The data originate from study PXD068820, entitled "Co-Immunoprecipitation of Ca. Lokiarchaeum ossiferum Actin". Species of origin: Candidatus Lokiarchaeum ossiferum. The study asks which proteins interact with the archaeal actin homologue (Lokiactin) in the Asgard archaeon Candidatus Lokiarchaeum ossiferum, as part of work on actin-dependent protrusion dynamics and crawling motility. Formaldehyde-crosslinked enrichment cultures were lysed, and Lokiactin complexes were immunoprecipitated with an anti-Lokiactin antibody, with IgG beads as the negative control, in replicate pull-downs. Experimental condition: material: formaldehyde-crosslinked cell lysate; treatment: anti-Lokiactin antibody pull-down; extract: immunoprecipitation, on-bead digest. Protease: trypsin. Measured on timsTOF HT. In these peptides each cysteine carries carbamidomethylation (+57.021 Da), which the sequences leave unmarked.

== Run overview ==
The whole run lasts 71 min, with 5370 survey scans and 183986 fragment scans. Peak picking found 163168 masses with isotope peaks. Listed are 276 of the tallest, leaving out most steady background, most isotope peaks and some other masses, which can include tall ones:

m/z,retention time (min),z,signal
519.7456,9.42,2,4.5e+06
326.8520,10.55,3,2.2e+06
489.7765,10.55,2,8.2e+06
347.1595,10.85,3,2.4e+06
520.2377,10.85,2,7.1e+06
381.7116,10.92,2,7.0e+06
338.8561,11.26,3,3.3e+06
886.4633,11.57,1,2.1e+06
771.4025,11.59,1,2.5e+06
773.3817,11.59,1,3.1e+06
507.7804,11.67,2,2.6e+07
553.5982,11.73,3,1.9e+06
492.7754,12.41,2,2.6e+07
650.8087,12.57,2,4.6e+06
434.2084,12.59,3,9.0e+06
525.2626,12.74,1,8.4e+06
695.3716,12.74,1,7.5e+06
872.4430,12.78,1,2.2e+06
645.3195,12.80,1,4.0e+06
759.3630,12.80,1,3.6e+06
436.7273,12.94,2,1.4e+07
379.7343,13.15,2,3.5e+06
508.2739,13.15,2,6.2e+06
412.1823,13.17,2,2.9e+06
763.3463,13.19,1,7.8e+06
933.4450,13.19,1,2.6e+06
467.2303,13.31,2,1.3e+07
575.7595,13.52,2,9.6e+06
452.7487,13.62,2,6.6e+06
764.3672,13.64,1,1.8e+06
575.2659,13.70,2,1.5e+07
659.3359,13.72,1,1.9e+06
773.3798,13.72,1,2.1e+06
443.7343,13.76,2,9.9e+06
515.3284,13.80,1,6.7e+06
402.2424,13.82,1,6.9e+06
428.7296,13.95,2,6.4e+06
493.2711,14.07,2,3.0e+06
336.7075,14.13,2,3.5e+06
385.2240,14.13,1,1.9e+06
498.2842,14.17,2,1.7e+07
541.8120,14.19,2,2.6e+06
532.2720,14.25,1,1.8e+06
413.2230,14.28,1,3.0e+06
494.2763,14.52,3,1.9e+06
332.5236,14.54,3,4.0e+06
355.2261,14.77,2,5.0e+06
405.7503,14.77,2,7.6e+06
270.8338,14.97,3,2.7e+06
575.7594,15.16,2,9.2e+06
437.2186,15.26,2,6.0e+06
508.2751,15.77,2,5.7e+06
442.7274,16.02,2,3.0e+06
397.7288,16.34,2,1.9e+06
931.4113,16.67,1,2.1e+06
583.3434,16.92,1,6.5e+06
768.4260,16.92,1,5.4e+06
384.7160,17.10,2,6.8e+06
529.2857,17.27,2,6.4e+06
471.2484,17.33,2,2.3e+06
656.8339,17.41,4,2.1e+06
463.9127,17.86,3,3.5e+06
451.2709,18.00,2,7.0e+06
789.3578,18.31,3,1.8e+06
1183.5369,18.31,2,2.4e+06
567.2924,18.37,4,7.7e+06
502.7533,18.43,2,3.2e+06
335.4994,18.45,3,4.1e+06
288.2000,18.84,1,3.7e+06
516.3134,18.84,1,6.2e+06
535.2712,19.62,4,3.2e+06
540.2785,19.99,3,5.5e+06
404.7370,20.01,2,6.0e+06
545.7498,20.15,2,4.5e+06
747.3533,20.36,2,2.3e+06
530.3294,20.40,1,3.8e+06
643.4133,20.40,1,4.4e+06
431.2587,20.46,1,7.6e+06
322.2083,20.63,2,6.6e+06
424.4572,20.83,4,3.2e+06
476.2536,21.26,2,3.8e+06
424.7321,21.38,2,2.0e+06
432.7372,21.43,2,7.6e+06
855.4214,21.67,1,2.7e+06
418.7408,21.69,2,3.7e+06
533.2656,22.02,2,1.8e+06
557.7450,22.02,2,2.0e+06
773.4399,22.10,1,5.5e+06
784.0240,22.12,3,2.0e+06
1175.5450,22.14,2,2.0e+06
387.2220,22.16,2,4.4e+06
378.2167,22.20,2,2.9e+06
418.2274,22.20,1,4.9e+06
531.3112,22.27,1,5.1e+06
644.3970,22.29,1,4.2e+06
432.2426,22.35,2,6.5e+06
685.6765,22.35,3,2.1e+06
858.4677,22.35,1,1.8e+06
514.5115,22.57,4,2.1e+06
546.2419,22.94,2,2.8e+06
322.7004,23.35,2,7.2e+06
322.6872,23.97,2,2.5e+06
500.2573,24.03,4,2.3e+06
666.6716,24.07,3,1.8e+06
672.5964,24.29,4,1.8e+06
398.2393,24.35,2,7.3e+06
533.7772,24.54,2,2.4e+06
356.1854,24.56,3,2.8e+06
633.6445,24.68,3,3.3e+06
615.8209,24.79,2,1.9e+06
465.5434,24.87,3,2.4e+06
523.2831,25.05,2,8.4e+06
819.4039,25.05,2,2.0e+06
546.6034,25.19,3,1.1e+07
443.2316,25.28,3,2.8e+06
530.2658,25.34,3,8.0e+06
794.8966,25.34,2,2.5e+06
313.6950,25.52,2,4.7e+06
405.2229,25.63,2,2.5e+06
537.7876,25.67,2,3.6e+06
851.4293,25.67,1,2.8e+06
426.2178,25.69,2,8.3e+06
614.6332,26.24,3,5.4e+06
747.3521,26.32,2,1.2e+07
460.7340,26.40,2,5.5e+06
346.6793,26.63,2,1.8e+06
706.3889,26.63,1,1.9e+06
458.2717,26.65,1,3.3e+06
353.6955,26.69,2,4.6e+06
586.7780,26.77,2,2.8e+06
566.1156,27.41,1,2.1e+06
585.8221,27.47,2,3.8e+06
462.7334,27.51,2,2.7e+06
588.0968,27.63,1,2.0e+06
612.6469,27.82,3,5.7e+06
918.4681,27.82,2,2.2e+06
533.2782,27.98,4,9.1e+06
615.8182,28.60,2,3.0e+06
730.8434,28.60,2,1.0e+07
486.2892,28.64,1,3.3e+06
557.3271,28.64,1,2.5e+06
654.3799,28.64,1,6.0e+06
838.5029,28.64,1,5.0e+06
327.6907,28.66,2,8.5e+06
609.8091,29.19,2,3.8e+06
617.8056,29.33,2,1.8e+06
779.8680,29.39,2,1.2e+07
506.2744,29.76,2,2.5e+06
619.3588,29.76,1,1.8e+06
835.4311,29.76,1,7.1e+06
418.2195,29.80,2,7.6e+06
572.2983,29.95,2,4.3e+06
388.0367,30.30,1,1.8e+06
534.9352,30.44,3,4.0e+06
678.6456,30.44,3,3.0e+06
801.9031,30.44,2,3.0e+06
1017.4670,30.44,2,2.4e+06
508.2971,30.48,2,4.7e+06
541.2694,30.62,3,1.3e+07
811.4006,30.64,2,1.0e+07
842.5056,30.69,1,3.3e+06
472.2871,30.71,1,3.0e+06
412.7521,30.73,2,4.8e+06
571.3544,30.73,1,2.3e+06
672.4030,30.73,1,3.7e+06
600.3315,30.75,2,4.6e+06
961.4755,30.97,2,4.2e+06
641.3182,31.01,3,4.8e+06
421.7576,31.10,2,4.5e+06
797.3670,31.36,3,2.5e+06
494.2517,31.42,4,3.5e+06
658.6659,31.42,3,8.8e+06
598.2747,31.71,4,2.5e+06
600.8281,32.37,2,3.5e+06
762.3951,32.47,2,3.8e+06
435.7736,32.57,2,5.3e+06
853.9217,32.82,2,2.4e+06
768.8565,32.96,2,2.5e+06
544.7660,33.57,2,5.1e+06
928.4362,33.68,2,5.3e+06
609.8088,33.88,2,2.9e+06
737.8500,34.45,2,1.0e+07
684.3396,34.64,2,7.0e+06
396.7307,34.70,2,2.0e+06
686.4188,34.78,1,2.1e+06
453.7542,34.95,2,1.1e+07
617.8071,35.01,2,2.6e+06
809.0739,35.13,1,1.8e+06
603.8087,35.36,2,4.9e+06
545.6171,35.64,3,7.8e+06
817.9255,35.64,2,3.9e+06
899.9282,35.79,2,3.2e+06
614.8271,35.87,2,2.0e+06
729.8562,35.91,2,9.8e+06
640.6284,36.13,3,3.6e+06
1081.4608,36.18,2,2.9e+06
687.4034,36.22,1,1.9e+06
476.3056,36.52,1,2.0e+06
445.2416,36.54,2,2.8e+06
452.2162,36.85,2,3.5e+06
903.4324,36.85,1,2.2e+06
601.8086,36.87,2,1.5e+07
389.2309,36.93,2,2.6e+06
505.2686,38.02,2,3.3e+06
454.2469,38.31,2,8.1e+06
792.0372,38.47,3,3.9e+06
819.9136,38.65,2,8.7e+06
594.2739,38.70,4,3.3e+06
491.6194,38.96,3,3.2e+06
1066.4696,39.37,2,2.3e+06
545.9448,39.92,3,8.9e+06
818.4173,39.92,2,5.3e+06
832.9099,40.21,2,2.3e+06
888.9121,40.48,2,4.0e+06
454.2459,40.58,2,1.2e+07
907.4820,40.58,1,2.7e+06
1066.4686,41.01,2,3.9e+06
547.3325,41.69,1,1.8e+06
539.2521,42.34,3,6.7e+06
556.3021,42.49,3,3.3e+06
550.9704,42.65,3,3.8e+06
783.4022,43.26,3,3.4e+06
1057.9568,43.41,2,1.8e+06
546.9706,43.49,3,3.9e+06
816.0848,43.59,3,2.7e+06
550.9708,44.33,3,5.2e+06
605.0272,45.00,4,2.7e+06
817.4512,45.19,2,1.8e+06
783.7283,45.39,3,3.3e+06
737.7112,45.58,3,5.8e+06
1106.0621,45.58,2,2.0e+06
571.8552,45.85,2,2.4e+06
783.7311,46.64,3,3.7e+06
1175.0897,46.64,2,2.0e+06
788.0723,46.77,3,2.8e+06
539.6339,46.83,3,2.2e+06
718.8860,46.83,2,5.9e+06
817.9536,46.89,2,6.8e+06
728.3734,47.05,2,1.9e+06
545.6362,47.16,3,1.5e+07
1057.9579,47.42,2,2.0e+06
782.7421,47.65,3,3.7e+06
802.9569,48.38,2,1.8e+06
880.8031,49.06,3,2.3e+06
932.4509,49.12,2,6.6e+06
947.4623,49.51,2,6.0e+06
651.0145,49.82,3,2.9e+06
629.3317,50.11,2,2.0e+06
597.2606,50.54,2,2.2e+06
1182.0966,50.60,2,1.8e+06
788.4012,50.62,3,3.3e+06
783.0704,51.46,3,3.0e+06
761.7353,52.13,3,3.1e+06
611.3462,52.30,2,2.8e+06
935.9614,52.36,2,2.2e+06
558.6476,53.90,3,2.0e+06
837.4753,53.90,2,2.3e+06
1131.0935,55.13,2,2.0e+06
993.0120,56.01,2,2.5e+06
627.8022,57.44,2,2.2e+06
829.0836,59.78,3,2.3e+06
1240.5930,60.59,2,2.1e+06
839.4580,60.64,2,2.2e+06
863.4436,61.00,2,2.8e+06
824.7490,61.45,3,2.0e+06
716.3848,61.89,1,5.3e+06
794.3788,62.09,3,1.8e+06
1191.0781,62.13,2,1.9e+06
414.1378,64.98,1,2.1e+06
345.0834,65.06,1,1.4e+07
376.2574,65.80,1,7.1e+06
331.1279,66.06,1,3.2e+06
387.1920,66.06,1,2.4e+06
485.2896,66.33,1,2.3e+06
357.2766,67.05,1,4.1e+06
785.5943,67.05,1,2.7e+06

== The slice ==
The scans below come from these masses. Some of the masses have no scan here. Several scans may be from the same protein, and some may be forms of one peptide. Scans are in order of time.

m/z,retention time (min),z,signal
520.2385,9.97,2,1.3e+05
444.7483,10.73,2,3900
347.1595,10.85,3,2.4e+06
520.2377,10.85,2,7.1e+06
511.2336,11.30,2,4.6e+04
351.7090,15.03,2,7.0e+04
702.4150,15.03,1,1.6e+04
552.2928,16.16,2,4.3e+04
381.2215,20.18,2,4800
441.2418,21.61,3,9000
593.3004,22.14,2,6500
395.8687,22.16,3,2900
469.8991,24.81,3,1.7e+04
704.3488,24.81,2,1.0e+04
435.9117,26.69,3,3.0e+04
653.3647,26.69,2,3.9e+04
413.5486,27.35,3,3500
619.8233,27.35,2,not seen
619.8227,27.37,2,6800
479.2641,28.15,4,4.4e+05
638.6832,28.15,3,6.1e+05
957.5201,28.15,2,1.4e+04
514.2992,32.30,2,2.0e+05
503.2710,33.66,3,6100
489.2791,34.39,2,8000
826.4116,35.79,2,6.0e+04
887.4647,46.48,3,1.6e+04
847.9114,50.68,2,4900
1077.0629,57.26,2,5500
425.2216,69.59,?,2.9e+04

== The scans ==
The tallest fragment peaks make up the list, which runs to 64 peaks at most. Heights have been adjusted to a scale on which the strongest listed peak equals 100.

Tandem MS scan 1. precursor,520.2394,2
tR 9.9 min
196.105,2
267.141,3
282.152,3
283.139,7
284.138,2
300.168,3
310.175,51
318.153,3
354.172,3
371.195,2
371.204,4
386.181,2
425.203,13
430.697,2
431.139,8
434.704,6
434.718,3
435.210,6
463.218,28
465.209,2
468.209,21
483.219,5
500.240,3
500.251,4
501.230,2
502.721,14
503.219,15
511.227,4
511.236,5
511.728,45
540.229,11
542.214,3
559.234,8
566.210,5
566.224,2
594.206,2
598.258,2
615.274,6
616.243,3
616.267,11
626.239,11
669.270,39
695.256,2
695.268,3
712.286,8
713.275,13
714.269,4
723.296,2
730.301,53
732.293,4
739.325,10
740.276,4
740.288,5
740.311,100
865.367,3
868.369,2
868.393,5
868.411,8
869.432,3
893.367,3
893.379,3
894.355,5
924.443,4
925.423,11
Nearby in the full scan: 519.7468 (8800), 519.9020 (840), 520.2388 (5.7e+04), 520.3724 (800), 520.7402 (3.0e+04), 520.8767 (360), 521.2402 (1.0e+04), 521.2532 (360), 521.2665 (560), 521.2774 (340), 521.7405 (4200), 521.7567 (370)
Rank 1: NGKAEDN[Deamidated]YK 99%
Marked peaks: 740.31 y6, 730.30 b7, 310.18 y2, 511.73 prec-NH3++, 669.27 y5, 463.22 y8++, 425.20 y3, 713.28 b7-NH3, 540.23 y4, 925.42 y8, 431.14 int(AEDN[Deamidated]), 868.41 y7, 712.29 b7-H2O, 283.14 b3-NH3, 615.27 b6, 435.21 y7++ iso1, 434.70 y7++, 511.24 prec-H2O++, 483.22 b5-NH3, 500.25 b5, 371.20 b4, 300.17 b3, 354.17 b4-NH3, 893.37 b8, 282.15 b3-H2O, 865.37 a8, 598.26 b6-NH3, 723.30 y6-NH3

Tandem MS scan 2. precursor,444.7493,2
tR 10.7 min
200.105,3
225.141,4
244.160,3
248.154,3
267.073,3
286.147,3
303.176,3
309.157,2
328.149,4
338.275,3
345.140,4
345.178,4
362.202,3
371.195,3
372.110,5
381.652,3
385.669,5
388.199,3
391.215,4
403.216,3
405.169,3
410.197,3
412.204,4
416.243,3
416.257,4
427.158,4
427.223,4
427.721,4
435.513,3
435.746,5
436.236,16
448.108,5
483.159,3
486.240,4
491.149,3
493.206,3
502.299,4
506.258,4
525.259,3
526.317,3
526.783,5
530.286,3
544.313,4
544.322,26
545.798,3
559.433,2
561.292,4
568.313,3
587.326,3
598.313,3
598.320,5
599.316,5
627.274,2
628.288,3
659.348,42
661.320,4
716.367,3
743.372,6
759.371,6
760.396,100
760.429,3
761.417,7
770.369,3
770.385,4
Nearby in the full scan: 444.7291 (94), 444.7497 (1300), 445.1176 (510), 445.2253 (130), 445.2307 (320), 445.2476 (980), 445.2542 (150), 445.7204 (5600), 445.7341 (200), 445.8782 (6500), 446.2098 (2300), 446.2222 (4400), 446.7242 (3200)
Rank 1: KTDQLQR 99%
Marked peaks: 760.40 y6, 659.35 y5, 544.32 y4, 436.24 prec-NH3++, 743.37 y6-NH3, 435.75 prec-H2O++, 345.18 b3, 345.14 int(TDQ), 416.26 y3, 328.15 b3-NH3, 303.18 y2, 568.31 b5-H2O

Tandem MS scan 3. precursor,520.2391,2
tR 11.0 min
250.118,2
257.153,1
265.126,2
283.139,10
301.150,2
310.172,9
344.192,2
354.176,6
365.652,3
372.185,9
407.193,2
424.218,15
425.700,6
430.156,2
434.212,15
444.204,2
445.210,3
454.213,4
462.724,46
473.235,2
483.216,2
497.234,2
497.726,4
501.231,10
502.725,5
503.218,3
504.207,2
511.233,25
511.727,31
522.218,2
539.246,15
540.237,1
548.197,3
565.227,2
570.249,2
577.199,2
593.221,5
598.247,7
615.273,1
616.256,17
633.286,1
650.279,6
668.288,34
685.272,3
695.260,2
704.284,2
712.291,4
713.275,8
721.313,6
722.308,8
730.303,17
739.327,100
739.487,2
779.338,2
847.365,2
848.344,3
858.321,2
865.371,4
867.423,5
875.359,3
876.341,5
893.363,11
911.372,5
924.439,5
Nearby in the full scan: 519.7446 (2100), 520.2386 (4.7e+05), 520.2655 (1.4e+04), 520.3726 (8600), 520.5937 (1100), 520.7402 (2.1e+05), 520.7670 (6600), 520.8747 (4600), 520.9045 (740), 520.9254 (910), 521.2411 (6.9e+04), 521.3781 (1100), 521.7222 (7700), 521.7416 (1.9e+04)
Same precursor as scan 1. A modification may sit on another residue here, which would move the fragments between the two sites. Shared peaks include scan 1's b7, b8 and y2.
Rank 1: N[Deamidated]GKAEDNYK 99%
Marked peaks: 739.33 y6, 462.72 y8++, 668.29 y5, 511.73 prec-NH3++, 511.23 prec-H2O++, 730.30 b7, 616.26 b6, 539.25 y4, 434.21 y7++, 424.22 y3, 893.36 b8, 283.14 b3-H2O, 501.23 b5, 372.19 b4, 310.17 y2, 713.28 b7-NH3, 722.31 y6-NH3, 598.25 b6-H2O, 650.28 y5-H2O, 425.70 y7-NH3++, 721.31 y6-H2O, 354.18 b4-H2O, 876.34 b8-NH3, 867.42 y7, 924.44 y8, 865.37 a8, 712.29 b7-H2O, 454.21 y8-NH3++, 365.65 b7++, 875.36 b8-H2O, 522.22 y4-NH3, 483.22 b5-H2O, 301.15 b3, 407.19 y3-NH3, 473.24 a5, 344.19 a4, 430.16 int(AEDN)

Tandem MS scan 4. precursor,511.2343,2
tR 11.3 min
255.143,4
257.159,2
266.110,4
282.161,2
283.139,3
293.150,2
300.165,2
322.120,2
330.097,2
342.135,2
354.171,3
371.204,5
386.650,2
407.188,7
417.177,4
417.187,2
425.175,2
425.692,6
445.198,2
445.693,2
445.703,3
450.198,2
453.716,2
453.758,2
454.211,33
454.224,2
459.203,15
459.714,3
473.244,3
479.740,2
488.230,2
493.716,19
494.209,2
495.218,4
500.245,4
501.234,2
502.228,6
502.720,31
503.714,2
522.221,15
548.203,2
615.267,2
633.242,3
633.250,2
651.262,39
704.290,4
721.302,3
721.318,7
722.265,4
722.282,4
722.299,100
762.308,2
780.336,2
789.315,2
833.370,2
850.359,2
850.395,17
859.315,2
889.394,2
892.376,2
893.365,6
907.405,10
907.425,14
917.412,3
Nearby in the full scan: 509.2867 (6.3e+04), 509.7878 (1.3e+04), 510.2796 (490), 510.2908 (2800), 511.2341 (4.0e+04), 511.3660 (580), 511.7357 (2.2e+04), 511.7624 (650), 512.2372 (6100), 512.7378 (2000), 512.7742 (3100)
Against scan 1, this peptide measures about 18.01 Da lighter. Recurring here: scan 1's b3, b4, b5 and b6. Shifted by that mass: scan 1's y3 to 407.19, y4 to 522.22, y5 to 651.26, y6 to 722.30, y7 to 850.40.
Rank 1: NGKAEDN[Ammonia-loss]YK 70%
Marked peaks: 722.30 y6, 651.26 y5, 454.21 y8++, 502.72 prec-NH3++, 850.40 y7, 522.22 y4, 907.43 y8, 407.19 y3, 502.23 prec-H2O++, 371.20 b4, 500.25 b5, 704.29 y6-H2O, 445.70 y8-NH3++, 283.14 b3-NH3, 615.27 b6, 889.39 y8-H2O, 300.17 b3, 293.15 y2-NH3, 417.19 y7-NH3++, 833.37 y7-NH3, 282.16 b3-H2O, 257.16 int(GKA), 633.25 y5-H2O

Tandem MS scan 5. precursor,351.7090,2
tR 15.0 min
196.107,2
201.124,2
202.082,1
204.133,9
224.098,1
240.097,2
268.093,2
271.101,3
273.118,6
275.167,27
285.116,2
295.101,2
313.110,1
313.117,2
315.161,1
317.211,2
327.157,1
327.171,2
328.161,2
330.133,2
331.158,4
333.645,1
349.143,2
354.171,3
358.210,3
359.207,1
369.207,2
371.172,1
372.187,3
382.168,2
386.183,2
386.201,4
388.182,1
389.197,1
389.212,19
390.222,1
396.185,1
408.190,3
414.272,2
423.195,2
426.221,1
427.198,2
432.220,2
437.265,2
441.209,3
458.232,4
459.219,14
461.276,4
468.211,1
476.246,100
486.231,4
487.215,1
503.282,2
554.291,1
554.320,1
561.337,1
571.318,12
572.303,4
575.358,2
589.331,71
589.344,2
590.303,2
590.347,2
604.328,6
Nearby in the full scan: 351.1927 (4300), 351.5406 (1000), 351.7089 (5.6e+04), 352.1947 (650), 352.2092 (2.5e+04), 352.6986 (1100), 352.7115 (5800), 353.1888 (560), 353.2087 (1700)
Rank 1: LLSNAGK 99%
Marked peaks: 476.25 y5, 589.33 y6, 275.17 y3, 389.21 y4, 459.22 y5-NH3, 571.32 y6-H2O, 204.13 y2, 273.12 int(SNA), 458.23 y5-H2O, 572.30 y6-NH3, 386.20 int(LSNA), 372.19 y4-NH3, 201.12 int(LS), 202.08 int(SN)

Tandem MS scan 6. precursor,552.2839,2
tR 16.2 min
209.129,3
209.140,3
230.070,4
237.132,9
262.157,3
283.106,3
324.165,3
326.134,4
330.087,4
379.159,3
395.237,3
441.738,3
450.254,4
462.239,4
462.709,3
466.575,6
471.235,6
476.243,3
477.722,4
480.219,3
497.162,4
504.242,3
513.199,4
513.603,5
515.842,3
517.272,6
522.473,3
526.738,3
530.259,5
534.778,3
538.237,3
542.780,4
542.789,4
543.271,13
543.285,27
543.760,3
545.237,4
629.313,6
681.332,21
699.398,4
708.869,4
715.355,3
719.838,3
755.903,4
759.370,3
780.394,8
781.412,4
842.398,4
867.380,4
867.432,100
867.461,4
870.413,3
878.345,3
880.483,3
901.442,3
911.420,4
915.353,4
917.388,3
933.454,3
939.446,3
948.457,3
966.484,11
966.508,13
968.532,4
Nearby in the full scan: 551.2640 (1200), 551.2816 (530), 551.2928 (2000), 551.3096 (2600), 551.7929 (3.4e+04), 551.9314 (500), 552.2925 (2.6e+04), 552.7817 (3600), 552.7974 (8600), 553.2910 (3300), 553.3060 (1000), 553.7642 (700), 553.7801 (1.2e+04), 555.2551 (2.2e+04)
Rank 1: HVSVYQSGAR 90%
Marked peaks: 867.43 y8, 543.29 prec-H2O++, 681.33 y6, 966.51 y9, 237.13 b2, 780.39 y7, 911.42 b9-H2O, 324.17 b3, 543.76 prec-NH3++, 379.16 int(YQS), 209.14 a2

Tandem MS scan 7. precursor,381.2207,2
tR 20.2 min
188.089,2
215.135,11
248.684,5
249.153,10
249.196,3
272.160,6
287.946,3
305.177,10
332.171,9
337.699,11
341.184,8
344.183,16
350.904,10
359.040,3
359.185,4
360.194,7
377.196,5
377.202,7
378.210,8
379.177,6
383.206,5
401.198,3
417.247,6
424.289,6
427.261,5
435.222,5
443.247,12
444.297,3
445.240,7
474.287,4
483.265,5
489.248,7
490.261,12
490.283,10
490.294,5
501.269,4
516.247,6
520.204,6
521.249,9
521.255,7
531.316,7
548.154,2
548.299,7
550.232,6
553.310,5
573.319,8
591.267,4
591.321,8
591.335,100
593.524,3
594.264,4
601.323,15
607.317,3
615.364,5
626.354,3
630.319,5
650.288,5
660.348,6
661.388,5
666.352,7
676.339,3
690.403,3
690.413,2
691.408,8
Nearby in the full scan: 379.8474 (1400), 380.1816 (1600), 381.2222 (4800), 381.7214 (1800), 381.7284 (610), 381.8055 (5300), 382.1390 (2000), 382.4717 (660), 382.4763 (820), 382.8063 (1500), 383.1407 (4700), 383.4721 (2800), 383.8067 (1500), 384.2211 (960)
Rank 1: AVTLETK 55%
Marked peaks: 591.34 y5, 344.18 int(TLE), 443.25 int(VTLE), 490.28 y4, 573.32 y5-H2O, 377.20 y3, 272.16 b3, 690.40 y6

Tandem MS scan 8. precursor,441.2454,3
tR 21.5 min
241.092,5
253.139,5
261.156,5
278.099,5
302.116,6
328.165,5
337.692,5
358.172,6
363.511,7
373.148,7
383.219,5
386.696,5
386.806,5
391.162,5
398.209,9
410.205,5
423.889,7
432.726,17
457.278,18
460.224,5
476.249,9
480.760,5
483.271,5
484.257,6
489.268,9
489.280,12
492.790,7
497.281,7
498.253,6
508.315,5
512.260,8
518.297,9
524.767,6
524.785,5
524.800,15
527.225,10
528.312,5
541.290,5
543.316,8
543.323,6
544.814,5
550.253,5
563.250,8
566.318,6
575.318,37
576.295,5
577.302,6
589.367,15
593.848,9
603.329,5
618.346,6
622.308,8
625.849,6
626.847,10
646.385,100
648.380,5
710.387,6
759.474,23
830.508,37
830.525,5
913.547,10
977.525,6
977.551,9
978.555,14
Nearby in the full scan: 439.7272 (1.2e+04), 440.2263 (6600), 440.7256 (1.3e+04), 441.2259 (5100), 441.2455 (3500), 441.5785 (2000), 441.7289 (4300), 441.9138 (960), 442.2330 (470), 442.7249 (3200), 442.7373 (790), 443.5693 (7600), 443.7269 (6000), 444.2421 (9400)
Rank 1: ATTAM[Oxidation]AIGSNIKK 99%
Marked peaks: 646.39 y6, 575.32 y11++, 830.51 y8, 759.47 y7, 457.28 y9-CH4SO++, 524.80 y10++, 589.37 y5, 489.28 y9++, 913.55 y9-CH4SO, 593.85 y12-CH4SO++, 977.55 y9, 563.25 b6, 543.32 y11-CH4SO++, 566.32 y11-H2O++, 625.85 y12++, 391.16 int(TAM[Oxidation]A), 480.76 y9-NH3++

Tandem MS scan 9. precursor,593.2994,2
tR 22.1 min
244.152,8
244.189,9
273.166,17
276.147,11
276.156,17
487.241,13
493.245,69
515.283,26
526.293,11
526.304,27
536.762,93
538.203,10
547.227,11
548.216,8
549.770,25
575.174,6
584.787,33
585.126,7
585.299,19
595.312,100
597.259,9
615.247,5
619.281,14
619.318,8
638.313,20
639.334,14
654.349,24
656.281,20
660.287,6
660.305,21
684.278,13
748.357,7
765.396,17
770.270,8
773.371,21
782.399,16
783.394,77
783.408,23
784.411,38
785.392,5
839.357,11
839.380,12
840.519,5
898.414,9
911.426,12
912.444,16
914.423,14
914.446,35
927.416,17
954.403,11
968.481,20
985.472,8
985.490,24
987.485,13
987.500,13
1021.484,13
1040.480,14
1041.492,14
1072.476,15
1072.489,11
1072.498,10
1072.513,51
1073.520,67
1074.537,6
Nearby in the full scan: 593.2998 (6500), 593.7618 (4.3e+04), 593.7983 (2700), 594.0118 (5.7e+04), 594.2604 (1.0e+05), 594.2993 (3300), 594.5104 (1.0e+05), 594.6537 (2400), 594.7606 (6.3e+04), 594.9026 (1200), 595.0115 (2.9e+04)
Rank 1: ISAMEQHIEK 99%
Marked peaks: 536.76 y9++, 783.39 y6, 493.25 y8++, 1073.52 y9 iso1, 1072.51 y9, 914.45 y7, 584.79 prec-NH3++, 526.30 y4, 654.35 y5, 660.31 b6, 276.16 y2, 765.40 y6-H2O, 1021.48 b9-H2O, 985.47 y8

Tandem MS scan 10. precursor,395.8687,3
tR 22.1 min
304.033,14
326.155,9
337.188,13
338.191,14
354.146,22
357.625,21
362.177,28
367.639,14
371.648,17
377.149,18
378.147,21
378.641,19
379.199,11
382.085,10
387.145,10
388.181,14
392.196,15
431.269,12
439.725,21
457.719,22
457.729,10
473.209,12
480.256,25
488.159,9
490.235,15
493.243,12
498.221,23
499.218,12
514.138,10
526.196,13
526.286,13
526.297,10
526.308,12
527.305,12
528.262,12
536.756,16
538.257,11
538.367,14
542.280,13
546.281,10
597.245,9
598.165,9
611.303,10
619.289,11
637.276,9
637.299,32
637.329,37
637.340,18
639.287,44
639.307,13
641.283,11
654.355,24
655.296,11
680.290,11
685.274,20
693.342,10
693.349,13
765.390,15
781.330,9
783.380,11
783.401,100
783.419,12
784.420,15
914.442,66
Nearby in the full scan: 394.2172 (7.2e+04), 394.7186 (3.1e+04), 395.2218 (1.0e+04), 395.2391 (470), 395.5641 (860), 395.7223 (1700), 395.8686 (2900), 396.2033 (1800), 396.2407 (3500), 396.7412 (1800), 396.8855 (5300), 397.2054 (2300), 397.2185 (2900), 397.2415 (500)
The same neutral mass as scan 9, in a different charge state and at about the same time. Shared peaks include that scan's y4, y5, y6, y7, y8++ and y9++.
Rank 1: ISAMEQHIEK 99%
Marked peaks: 783.40 y6, 914.44 y7, 637.33 y5-NH3, 654.36 y5, 457.72 y7++, 536.76 y9++, 392.20 y6++, 765.39 y6-H2O, 493.24 y8++, 526.30 y4

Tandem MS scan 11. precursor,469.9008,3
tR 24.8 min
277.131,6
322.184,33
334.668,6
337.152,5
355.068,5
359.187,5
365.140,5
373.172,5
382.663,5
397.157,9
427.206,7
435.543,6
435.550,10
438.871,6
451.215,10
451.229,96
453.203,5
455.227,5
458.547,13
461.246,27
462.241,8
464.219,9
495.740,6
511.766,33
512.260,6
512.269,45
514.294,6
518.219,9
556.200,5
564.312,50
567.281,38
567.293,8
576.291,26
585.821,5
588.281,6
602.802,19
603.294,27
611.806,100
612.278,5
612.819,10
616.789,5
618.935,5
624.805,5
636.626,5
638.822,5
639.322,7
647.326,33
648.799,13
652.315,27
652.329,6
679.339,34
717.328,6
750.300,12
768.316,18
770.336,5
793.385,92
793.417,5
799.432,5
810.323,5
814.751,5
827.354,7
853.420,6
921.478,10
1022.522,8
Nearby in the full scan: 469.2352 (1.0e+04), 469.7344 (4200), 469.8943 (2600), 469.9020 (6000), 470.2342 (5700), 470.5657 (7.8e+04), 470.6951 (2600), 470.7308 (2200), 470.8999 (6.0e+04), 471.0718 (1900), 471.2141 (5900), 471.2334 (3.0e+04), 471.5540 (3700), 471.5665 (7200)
Rank 1: NAAETKNDIEFR 99%
Marked peaks: 611.81 y10++, 451.23 y3, 793.39 y6, 564.31 y4, 567.28 y9-H2O++, 679.34 y5, 647.33 y11++, 322.18 y2, 511.77 y8++, 603.29 y10-NH3++, 461.25 y7++, 576.29 y9++, 602.80 y10-H2O++, 921.48 y7, 464.22 prec-NH3+++, 1022.52 y8, 827.35 b8-NH3, 373.17 int(AAET)

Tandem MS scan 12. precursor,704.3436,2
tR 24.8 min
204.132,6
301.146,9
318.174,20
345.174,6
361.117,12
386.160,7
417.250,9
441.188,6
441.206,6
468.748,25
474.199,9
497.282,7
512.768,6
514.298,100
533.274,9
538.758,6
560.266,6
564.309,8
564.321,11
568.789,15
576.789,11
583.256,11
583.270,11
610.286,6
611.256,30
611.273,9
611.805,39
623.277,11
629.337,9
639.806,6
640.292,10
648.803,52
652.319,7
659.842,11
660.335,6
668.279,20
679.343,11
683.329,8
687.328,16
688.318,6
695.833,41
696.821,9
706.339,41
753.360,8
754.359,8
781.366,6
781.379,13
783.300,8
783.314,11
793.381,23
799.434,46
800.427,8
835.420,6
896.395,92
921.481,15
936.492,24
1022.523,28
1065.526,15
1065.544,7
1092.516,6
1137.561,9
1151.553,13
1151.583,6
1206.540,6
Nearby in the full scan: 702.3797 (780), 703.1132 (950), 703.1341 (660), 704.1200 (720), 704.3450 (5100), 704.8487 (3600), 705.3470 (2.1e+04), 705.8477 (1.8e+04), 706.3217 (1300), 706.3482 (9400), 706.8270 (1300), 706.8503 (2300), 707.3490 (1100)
The same neutral mass as scan 11, in a different charge state and at about the same time. The peaks in common include scan 11's y4, y5, y6, y7, y8 and y10++.
Rank 1: NAAETKNDIEFR 99%
Marked peaks: 695.83 prec-NH3++, 611.81 y10++, 1022.52 y8, 793.38 y6, 921.48 y7, 679.34 y5, 564.31 y4, 386.16 b4, 1151.58 y9

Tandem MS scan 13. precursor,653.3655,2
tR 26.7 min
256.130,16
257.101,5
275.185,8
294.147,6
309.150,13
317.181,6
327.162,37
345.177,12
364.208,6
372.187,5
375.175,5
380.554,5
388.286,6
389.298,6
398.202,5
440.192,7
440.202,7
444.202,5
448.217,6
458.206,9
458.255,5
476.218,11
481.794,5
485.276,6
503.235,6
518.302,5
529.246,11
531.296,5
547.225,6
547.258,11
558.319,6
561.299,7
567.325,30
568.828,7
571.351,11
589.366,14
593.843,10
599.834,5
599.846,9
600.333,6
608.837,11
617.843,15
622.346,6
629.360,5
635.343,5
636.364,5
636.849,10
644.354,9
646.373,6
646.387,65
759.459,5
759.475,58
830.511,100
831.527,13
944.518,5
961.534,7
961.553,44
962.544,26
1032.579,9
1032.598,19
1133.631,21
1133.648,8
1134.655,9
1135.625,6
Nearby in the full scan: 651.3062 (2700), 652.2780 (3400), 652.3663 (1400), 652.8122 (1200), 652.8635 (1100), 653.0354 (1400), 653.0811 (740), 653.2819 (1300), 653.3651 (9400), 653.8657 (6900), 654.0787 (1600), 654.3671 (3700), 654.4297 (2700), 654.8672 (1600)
Against scan 8, this peptide measures about 16.00 Da lighter. Shared peaks include scan 8's y5, y6, y7 and y8. Moved by the same mass, divided by the ion's charge: that scan's b6 to 547.26, y9 to 961.55, y11++ to 567.33, y12++ to 617.84.
Rank 1: ATTAMAIGSNIKK 99%
Marked peaks: 830.51 y8, 646.39 y6, 759.48 y7, 961.55 y9, 327.16 b4-H2O, 567.33 y11++, 1133.63 y11, 256.13 b3-H2O, 617.84 y12++, 589.37 y5, 345.18 b4, 547.26 b6, 529.25 b6-H2O, 476.22 b5, 608.84 y12-H2O++, 571.35 y5-H2O, 458.21 b5-H2O, 644.35 prec-H2O++, 1032.58 y10, 388.29 y3, 317.18 a4, 558.32 y11-H2O++, 944.52 y9-NH3, 372.19 int(IGSN), 629.36 y6-NH3

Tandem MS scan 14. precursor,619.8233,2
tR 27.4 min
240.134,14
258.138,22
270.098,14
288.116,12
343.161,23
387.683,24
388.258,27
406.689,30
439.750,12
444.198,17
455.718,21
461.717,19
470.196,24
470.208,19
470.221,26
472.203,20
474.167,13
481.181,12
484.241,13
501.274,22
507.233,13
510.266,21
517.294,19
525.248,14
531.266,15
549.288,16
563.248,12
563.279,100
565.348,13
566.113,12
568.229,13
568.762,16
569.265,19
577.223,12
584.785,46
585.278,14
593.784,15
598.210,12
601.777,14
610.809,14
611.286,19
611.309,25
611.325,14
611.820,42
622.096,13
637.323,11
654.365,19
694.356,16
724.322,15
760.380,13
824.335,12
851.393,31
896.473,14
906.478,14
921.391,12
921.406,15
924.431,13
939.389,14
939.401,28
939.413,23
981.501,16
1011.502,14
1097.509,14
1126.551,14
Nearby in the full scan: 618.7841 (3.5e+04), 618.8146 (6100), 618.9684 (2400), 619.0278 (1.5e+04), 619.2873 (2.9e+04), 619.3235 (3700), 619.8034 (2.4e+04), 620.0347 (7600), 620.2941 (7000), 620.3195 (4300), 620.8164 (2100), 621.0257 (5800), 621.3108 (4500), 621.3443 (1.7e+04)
Rank 1: LNDELHELQK 99%
Marked peaks: 563.28 y9++, 851.39 b7, 388.26 y3, 611.31 prec-NH3++, 343.16 b3, 472.20 b4, 654.37 y5, 517.29 y4, 896.47 y7, 585.28 b5, 1011.50 y8, 610.81 prec-H2O++, 637.32 y5-NH3

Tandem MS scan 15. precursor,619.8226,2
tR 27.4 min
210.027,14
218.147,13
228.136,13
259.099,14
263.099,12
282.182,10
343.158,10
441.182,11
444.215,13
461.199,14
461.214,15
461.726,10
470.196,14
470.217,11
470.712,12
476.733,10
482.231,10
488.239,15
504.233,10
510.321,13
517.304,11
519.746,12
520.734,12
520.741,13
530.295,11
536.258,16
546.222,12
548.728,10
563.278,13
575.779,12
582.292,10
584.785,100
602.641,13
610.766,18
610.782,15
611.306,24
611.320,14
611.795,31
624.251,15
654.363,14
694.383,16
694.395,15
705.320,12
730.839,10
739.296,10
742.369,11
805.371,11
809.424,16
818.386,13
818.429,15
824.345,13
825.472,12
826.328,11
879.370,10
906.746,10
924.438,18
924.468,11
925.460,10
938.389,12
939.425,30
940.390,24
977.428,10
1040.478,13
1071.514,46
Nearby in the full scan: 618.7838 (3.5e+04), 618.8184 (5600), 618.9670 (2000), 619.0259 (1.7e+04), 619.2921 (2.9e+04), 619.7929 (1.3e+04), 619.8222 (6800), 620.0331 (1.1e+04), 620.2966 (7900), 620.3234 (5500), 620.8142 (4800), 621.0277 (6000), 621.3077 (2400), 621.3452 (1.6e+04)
The same precursor as scan 14 and at about the same time. The peaks in common include scan 14's b3, y4, y5 and y9++.
Rank 1: LNDELHELQK 90%
Marked peaks: 611.31 prec-NH3++, 654.36 y5, 563.28 y9++, 228.14 b2, 705.32 b6-NH3, 517.30 y4, 343.16 b3

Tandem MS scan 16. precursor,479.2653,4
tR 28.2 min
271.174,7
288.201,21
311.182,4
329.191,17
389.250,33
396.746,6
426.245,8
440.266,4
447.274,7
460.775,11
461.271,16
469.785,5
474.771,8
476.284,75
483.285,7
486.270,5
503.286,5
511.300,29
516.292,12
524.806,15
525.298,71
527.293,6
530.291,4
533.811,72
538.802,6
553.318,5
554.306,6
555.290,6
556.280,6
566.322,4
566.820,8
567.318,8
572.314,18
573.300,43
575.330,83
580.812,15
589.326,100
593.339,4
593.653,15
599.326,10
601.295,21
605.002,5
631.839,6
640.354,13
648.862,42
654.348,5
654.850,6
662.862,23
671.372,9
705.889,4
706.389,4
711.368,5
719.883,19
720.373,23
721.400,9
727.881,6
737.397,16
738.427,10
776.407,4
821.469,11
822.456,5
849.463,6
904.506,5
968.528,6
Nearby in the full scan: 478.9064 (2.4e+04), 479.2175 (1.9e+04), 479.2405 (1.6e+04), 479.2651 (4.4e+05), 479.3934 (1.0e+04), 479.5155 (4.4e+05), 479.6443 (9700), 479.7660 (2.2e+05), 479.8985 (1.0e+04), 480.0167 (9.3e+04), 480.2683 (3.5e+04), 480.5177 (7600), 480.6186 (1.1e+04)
Rank 1: TARPPLREQQFNSTIR 99%
Marked peaks: 589.33 b10++, 476.28 y4, 525.30 b9++, 573.30 y5-NH3, 389.25 y3, 662.86 b11++, 720.37 y6-NH3, 288.20 y2, 719.88 b12++, 572.31 y5-H2O, 329.19 b3, 737.40 y6, 461.27 b8++, 580.81 b10-NH3++, 516.29 b9-H2O++, 721.40 int(PPLREQ), 426.25 b4, 271.17 y2-NH3, 654.85 b11-NH3++ iso1, 527.29 int(LREQ), 396.75 b7++, 904.51 b8-NH3, 605.00 y15+++, 711.37 b12-NH3++, 654.35 b11-NH3++, 593.34 int(PPLRE), 311.18 b3-H2O

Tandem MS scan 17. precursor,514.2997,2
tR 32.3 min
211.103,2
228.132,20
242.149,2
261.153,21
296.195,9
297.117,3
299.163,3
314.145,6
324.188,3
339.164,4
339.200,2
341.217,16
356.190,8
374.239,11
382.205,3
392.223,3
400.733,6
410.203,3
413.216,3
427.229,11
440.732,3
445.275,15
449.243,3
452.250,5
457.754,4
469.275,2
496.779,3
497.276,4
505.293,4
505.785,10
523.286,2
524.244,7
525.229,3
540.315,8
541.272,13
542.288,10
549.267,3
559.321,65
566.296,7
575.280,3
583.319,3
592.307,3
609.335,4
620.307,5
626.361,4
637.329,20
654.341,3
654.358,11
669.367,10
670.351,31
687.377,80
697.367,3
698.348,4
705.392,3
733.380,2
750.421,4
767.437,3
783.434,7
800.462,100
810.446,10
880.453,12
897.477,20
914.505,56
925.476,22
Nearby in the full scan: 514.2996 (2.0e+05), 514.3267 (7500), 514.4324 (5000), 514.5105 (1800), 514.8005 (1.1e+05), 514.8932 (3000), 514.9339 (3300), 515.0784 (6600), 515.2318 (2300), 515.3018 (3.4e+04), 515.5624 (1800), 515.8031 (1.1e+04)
Rank 1: LNLQNAINK 99%
Marked peaks: 800.46 y7, 687.38 y6, 559.32 y5, 914.51 y8, 670.35 y6-NH3, 261.15 y2, 228.13 b2, 637.33 b6-NH3, 897.48 y8-NH3, 341.22 b3, 445.28 y4, 374.24 y3, 654.36 b6, 427.23 int(LQNA), 542.29 y5-NH3, 505.79 prec-NH3++, 356.19 int(NLQ), 783.43 y7-NH3, 566.30 b5-NH3, 400.73 y7++, 314.15 int(QNA), 452.25 b4-NH3, 626.36 a6, 505.29 prec-H2O++, 457.75 y8++, 750.42 b7-NH3, 413.22 int(NAIN), 767.44 b7, 324.19 b3-NH3, 449.24 y8-NH3++, 583.32 b5, 392.22 y7-NH3++, 469.28 b4, 242.15 int(LQ)

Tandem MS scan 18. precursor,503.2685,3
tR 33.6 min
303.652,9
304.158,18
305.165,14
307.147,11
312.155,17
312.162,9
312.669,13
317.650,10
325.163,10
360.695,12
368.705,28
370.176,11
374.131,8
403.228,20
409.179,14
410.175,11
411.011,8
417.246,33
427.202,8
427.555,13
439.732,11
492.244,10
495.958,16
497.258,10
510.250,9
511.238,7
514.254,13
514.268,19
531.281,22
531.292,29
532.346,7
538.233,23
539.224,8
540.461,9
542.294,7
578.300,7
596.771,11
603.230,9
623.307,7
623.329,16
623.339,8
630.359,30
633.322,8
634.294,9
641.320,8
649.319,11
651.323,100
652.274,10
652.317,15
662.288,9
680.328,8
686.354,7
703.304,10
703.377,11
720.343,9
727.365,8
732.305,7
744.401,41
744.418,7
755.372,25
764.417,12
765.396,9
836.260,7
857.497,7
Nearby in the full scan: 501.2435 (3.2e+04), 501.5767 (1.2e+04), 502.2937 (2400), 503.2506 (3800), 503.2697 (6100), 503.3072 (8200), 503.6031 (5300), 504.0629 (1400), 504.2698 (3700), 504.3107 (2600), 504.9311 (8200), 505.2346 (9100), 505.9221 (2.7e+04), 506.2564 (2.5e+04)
Rank 1: GTGHGQIINVNIER 99%
Marked peaks: 651.32 b7, 744.40 y6, 417.25 y3, 630.36 y5, 531.29 y4, 538.23 b6, 514.27 y4-NH3, 304.16 y2, 623.33 a7, 764.42 b8, 410.18 b5, 439.73 b9++, 317.65 b7-NH3++, 497.26 prec-H2O+++, 634.29 b7-NH3, 633.32 b7-H2O, 727.37 y6-NH3, 857.50 y7

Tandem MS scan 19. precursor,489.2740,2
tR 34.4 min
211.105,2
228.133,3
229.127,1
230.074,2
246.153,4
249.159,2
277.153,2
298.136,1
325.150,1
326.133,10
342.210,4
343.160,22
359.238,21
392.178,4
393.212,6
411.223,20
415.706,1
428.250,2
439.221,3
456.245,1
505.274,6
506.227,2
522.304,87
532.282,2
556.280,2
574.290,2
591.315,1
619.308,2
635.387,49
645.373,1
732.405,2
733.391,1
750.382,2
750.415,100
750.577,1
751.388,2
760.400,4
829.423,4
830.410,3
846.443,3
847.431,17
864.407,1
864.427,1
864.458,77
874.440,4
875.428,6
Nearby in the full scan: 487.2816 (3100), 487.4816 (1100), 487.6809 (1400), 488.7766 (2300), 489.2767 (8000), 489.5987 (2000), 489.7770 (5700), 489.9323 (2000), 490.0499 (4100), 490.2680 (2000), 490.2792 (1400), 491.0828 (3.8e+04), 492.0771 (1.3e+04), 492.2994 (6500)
Rank 1: LNDLYIAR 99%
Marked peaks: 750.42 y6, 522.30 y4, 864.46 y7, 635.39 y5, 343.16 b3, 359.24 y3, 847.43 y7-NH3, 326.13 b3-NH3, 505.27 y4-NH3, 392.18 int(DLY), 342.21 y3-NH3, 246.15 y2, 439.22 b4-NH3, 846.44 y7-H2O, 228.13 b2, 277.15 int(LY), 506.23 int(NDLY), 249.16 int(LY-CO), 619.31 b5, 211.11 b2-NH3, 428.25 a4, 733.39 y6-NH3, 456.25 b4, 325.15 b3-H2O, 591.32 a5, 229.13 y2-NH3

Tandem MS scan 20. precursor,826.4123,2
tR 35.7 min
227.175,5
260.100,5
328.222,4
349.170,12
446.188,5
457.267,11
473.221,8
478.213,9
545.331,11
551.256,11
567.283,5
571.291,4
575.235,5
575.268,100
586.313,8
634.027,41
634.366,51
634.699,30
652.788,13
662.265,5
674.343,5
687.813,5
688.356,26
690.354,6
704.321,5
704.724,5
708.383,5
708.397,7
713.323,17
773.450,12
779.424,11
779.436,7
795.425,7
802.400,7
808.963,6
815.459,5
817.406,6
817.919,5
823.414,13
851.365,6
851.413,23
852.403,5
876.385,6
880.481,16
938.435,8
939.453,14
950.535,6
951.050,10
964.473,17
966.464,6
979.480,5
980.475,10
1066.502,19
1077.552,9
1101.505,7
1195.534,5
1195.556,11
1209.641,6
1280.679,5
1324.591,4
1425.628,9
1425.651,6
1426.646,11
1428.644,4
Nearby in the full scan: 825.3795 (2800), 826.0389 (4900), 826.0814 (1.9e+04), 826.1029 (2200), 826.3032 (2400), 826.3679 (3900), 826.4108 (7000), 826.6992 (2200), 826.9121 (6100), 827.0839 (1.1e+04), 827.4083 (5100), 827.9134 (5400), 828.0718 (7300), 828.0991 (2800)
Rank 1: IITEESQYLPESDK 99%
Marked peaks: 575.27 y5, 688.36 y6, 851.41 y7, 1066.50 y9, 964.47 b8, 713.32 y12++, 349.17 y3, 457.27 b4, 1195.56 y10, 1077.55 b9, 1425.63 y12, 478.21 y4, 586.31 b5, 473.22 int(ITEE), 817.41 prec-H2O++, 979.48 y8, 704.32 y12-H2O++, 227.18 b2, 328.22 b3, 1324.59 y11

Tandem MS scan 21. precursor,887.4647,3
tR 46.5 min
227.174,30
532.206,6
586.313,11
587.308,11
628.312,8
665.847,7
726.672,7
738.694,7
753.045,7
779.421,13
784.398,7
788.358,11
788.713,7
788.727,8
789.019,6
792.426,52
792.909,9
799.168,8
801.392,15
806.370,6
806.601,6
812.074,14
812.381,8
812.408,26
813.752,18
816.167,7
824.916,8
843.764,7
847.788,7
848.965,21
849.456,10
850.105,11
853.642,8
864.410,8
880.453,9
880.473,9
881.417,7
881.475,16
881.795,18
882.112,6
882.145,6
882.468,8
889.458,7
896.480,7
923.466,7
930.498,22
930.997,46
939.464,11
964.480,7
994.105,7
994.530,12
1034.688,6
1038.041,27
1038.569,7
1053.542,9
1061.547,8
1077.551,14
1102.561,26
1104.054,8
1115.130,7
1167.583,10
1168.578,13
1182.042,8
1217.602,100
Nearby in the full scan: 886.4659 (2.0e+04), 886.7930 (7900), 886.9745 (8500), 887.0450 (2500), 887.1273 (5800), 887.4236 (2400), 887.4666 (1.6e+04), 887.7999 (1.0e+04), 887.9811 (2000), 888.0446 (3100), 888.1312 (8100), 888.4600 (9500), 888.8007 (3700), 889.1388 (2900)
Compared with scan 20, the neutral mass is about 1008.56 Da heavier. The peaks in common include scan 20's b2, b5, b8 and b9. Moved by the same mass, divided by the ion's charge: scan 20's y12++ to 1217.60 (y21++ here).
Rank 1: IITEESQYLPESDKLNLQNAINK 90%
Marked peaks: 1217.60 y21++, 792.43 y14++, 931.00 y16++ iso1, 227.17 b2, 1038.04 y18++, 1102.56 y19++, 812.41 y21+++ iso1, 930.50 y16++, 848.97 y15++, 881.80 prec-NH3+++, 881.48 prec-H2O+++, 801.39 b7, 812.07 y21+++, 1077.55 b9, 994.53 y17++, 586.31 b5, 964.48 b8

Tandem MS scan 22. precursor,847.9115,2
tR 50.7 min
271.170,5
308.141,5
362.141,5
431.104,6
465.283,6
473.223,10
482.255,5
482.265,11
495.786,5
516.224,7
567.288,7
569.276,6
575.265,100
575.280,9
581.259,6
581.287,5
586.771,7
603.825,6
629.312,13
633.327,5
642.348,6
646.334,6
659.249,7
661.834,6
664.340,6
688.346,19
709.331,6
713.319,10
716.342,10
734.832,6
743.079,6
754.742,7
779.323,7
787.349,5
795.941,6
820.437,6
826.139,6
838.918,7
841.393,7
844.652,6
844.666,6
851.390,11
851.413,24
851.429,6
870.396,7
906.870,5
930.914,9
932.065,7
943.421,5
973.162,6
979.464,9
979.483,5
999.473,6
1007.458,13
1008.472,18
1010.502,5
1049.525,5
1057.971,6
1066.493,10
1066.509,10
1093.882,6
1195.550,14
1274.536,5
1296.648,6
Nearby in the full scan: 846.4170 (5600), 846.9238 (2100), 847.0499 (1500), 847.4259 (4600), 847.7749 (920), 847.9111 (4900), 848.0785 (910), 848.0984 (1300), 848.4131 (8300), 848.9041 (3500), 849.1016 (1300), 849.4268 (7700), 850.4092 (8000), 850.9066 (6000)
Against scan 20, the neutral mass is about 43.00 Da heavier. Recurring here: that scan's y5, y6, y7, y8, y9, y10 and y12++. Moved by the same mass: scan 20's b5 to 629.31, b8 to 1007.46.
Rank 1: [Carbamyl]-IITEESQYLPESDK 85%
Marked peaks: 575.27 y5, 851.41 y7, 688.35 y6, 1195.55 y10, 629.31 b5, 1007.46 b8, 482.27 b4-H2O, 473.22 int(ITEE), 1066.51 y9, 716.34 b6, 713.32 y12++, 979.46 y8, 838.92 prec-H2O++

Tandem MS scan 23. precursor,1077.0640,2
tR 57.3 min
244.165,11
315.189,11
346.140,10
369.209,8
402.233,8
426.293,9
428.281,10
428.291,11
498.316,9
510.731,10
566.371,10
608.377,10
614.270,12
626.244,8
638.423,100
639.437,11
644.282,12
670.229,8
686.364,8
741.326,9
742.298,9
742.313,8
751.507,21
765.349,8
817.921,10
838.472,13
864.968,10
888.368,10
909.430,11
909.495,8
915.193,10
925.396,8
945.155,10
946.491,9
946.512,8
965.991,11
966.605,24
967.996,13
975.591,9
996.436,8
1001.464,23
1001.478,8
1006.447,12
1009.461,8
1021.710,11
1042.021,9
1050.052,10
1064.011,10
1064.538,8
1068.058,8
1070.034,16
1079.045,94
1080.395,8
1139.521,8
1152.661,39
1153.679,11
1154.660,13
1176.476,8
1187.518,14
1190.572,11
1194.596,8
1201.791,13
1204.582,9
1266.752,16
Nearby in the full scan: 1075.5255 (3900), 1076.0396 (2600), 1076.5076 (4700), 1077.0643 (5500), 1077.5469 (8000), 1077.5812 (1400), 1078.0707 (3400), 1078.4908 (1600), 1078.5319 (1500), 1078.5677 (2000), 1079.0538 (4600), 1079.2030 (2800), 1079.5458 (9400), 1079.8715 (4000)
Rank 1: VYYEGEFIGESQIPLIAPK 90%
Marked peaks: 638.42 y6, 1152.66 y11, 966.61 y9, 1001.46 b8, 751.51 y7, 1187.52 b10, 428.29 y4, 244.17 y2, 888.37 b7, 1068.06 prec-H2O++

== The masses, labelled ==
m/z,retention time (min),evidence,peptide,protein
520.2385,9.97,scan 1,NGKAEDN[Deamidated]YK,-
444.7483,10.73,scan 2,KTDQLQR,Mucoidy inhibitor MuiA family protein (A0ABY6HRD9)
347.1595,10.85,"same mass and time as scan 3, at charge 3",N[Deamidated]GKAEDNYK,-
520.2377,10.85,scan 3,N[Deamidated]GKAEDNYK,-
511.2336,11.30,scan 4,NGKAEDN[Ammonia-loss]YK (uncertain),-
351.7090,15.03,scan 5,LLSNAGK,Crotonobetainyl-CoA reductase (A0ABY6HW85)
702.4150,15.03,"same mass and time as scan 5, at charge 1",LLSNAGK,Crotonobetainyl-CoA reductase (A0ABY6HW85)
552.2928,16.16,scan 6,HVSVYQSGAR,Mucoidy inhibitor MuiA family protein (A0ABY6HRD9)
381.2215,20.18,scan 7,AVTLETK (uncertain),"Mucoidy inhibitor MuiA family protein (A0ABY6HRD9), if the peptide is right"
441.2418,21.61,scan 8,ATTAM[Oxidation]AIGSNIKK,Crotonobetainyl-CoA reductase (A0ABY6HW85)
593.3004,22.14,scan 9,ISAMEQHIEK,Mucoidy inhibitor MuiA family protein (A0ABY6HRD9)
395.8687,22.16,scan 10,ISAMEQHIEK,Mucoidy inhibitor MuiA family protein (A0ABY6HRD9)
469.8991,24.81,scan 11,NAAETKNDIEFR,Crotonobetainyl-CoA reductase (A0ABY6HW85)
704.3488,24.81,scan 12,NAAETKNDIEFR,Crotonobetainyl-CoA reductase (A0ABY6HW85)
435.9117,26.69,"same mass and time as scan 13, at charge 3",ATTAMAIGSNIKK,Crotonobetainyl-CoA reductase (A0ABY6HW85)
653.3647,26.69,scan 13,ATTAMAIGSNIKK,Crotonobetainyl-CoA reductase (A0ABY6HW85)
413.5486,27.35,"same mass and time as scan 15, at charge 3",LNDELHELQK,Mucoidy inhibitor MuiA family protein (A0ABY6HRD9)
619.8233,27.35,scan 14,LNDELHELQK,Mucoidy inhibitor MuiA family protein (A0ABY6HRD9)
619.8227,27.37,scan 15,LNDELHELQK,Mucoidy inhibitor MuiA family protein (A0ABY6HRD9)
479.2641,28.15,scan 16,TARPPLREQQFNSTIR,-
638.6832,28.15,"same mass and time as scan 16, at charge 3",TARPPLREQQFNSTIR,-
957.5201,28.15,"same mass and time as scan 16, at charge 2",TARPPLREQQFNSTIR,-
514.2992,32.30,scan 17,LNLQNAINK,Crotonobetainyl-CoA reductase (A0ABY6HW85)
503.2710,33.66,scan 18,GTGHGQIINVNIER,Mucoidy inhibitor MuiA family protein (A0ABY6HRD9)
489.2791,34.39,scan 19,LNDLYIAR,Crotonobetainyl-CoA reductase (A0ABY6HW85)
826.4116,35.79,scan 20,IITEESQYLPESDK,Crotonobetainyl-CoA reductase (A0ABY6HW85)
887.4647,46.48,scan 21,IITEESQYLPESDKLNLQNAINK,Crotonobetainyl-CoA reductase (A0ABY6HW85)
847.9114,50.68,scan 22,[Carbamyl]-IITEESQYLPESDK,Crotonobetainyl-CoA reductase (A0ABY6HW85)
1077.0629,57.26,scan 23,VYYEGEFIGESQIPLIAPK,Mucoidy inhibitor MuiA family protein (A0ABY6HRD9)
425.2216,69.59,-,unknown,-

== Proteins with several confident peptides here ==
- Scans 2, 6, 9, 10, 14, 15, 18 and 23: 6 peptides of Mucoidy inhibitor MuiA family protein (NEF87_001329, A0ABY6HRD9). These scans cover residues 11-20, 54-67, 84-90, 134-143, 162-171 and 399-417 of its 537 residues. Scan 7 may belong here too.
- Scans 5, 8, 11, 12, 13, 17, 19, 20, 21 and 22: 7 peptides of Crotonobetainyl-CoA reductase (NEF87_003131, A0ABY6HW85). These scans cover residues 427-439, 451-458, 462-484, 487-498 and 507-513 of its 521 residues.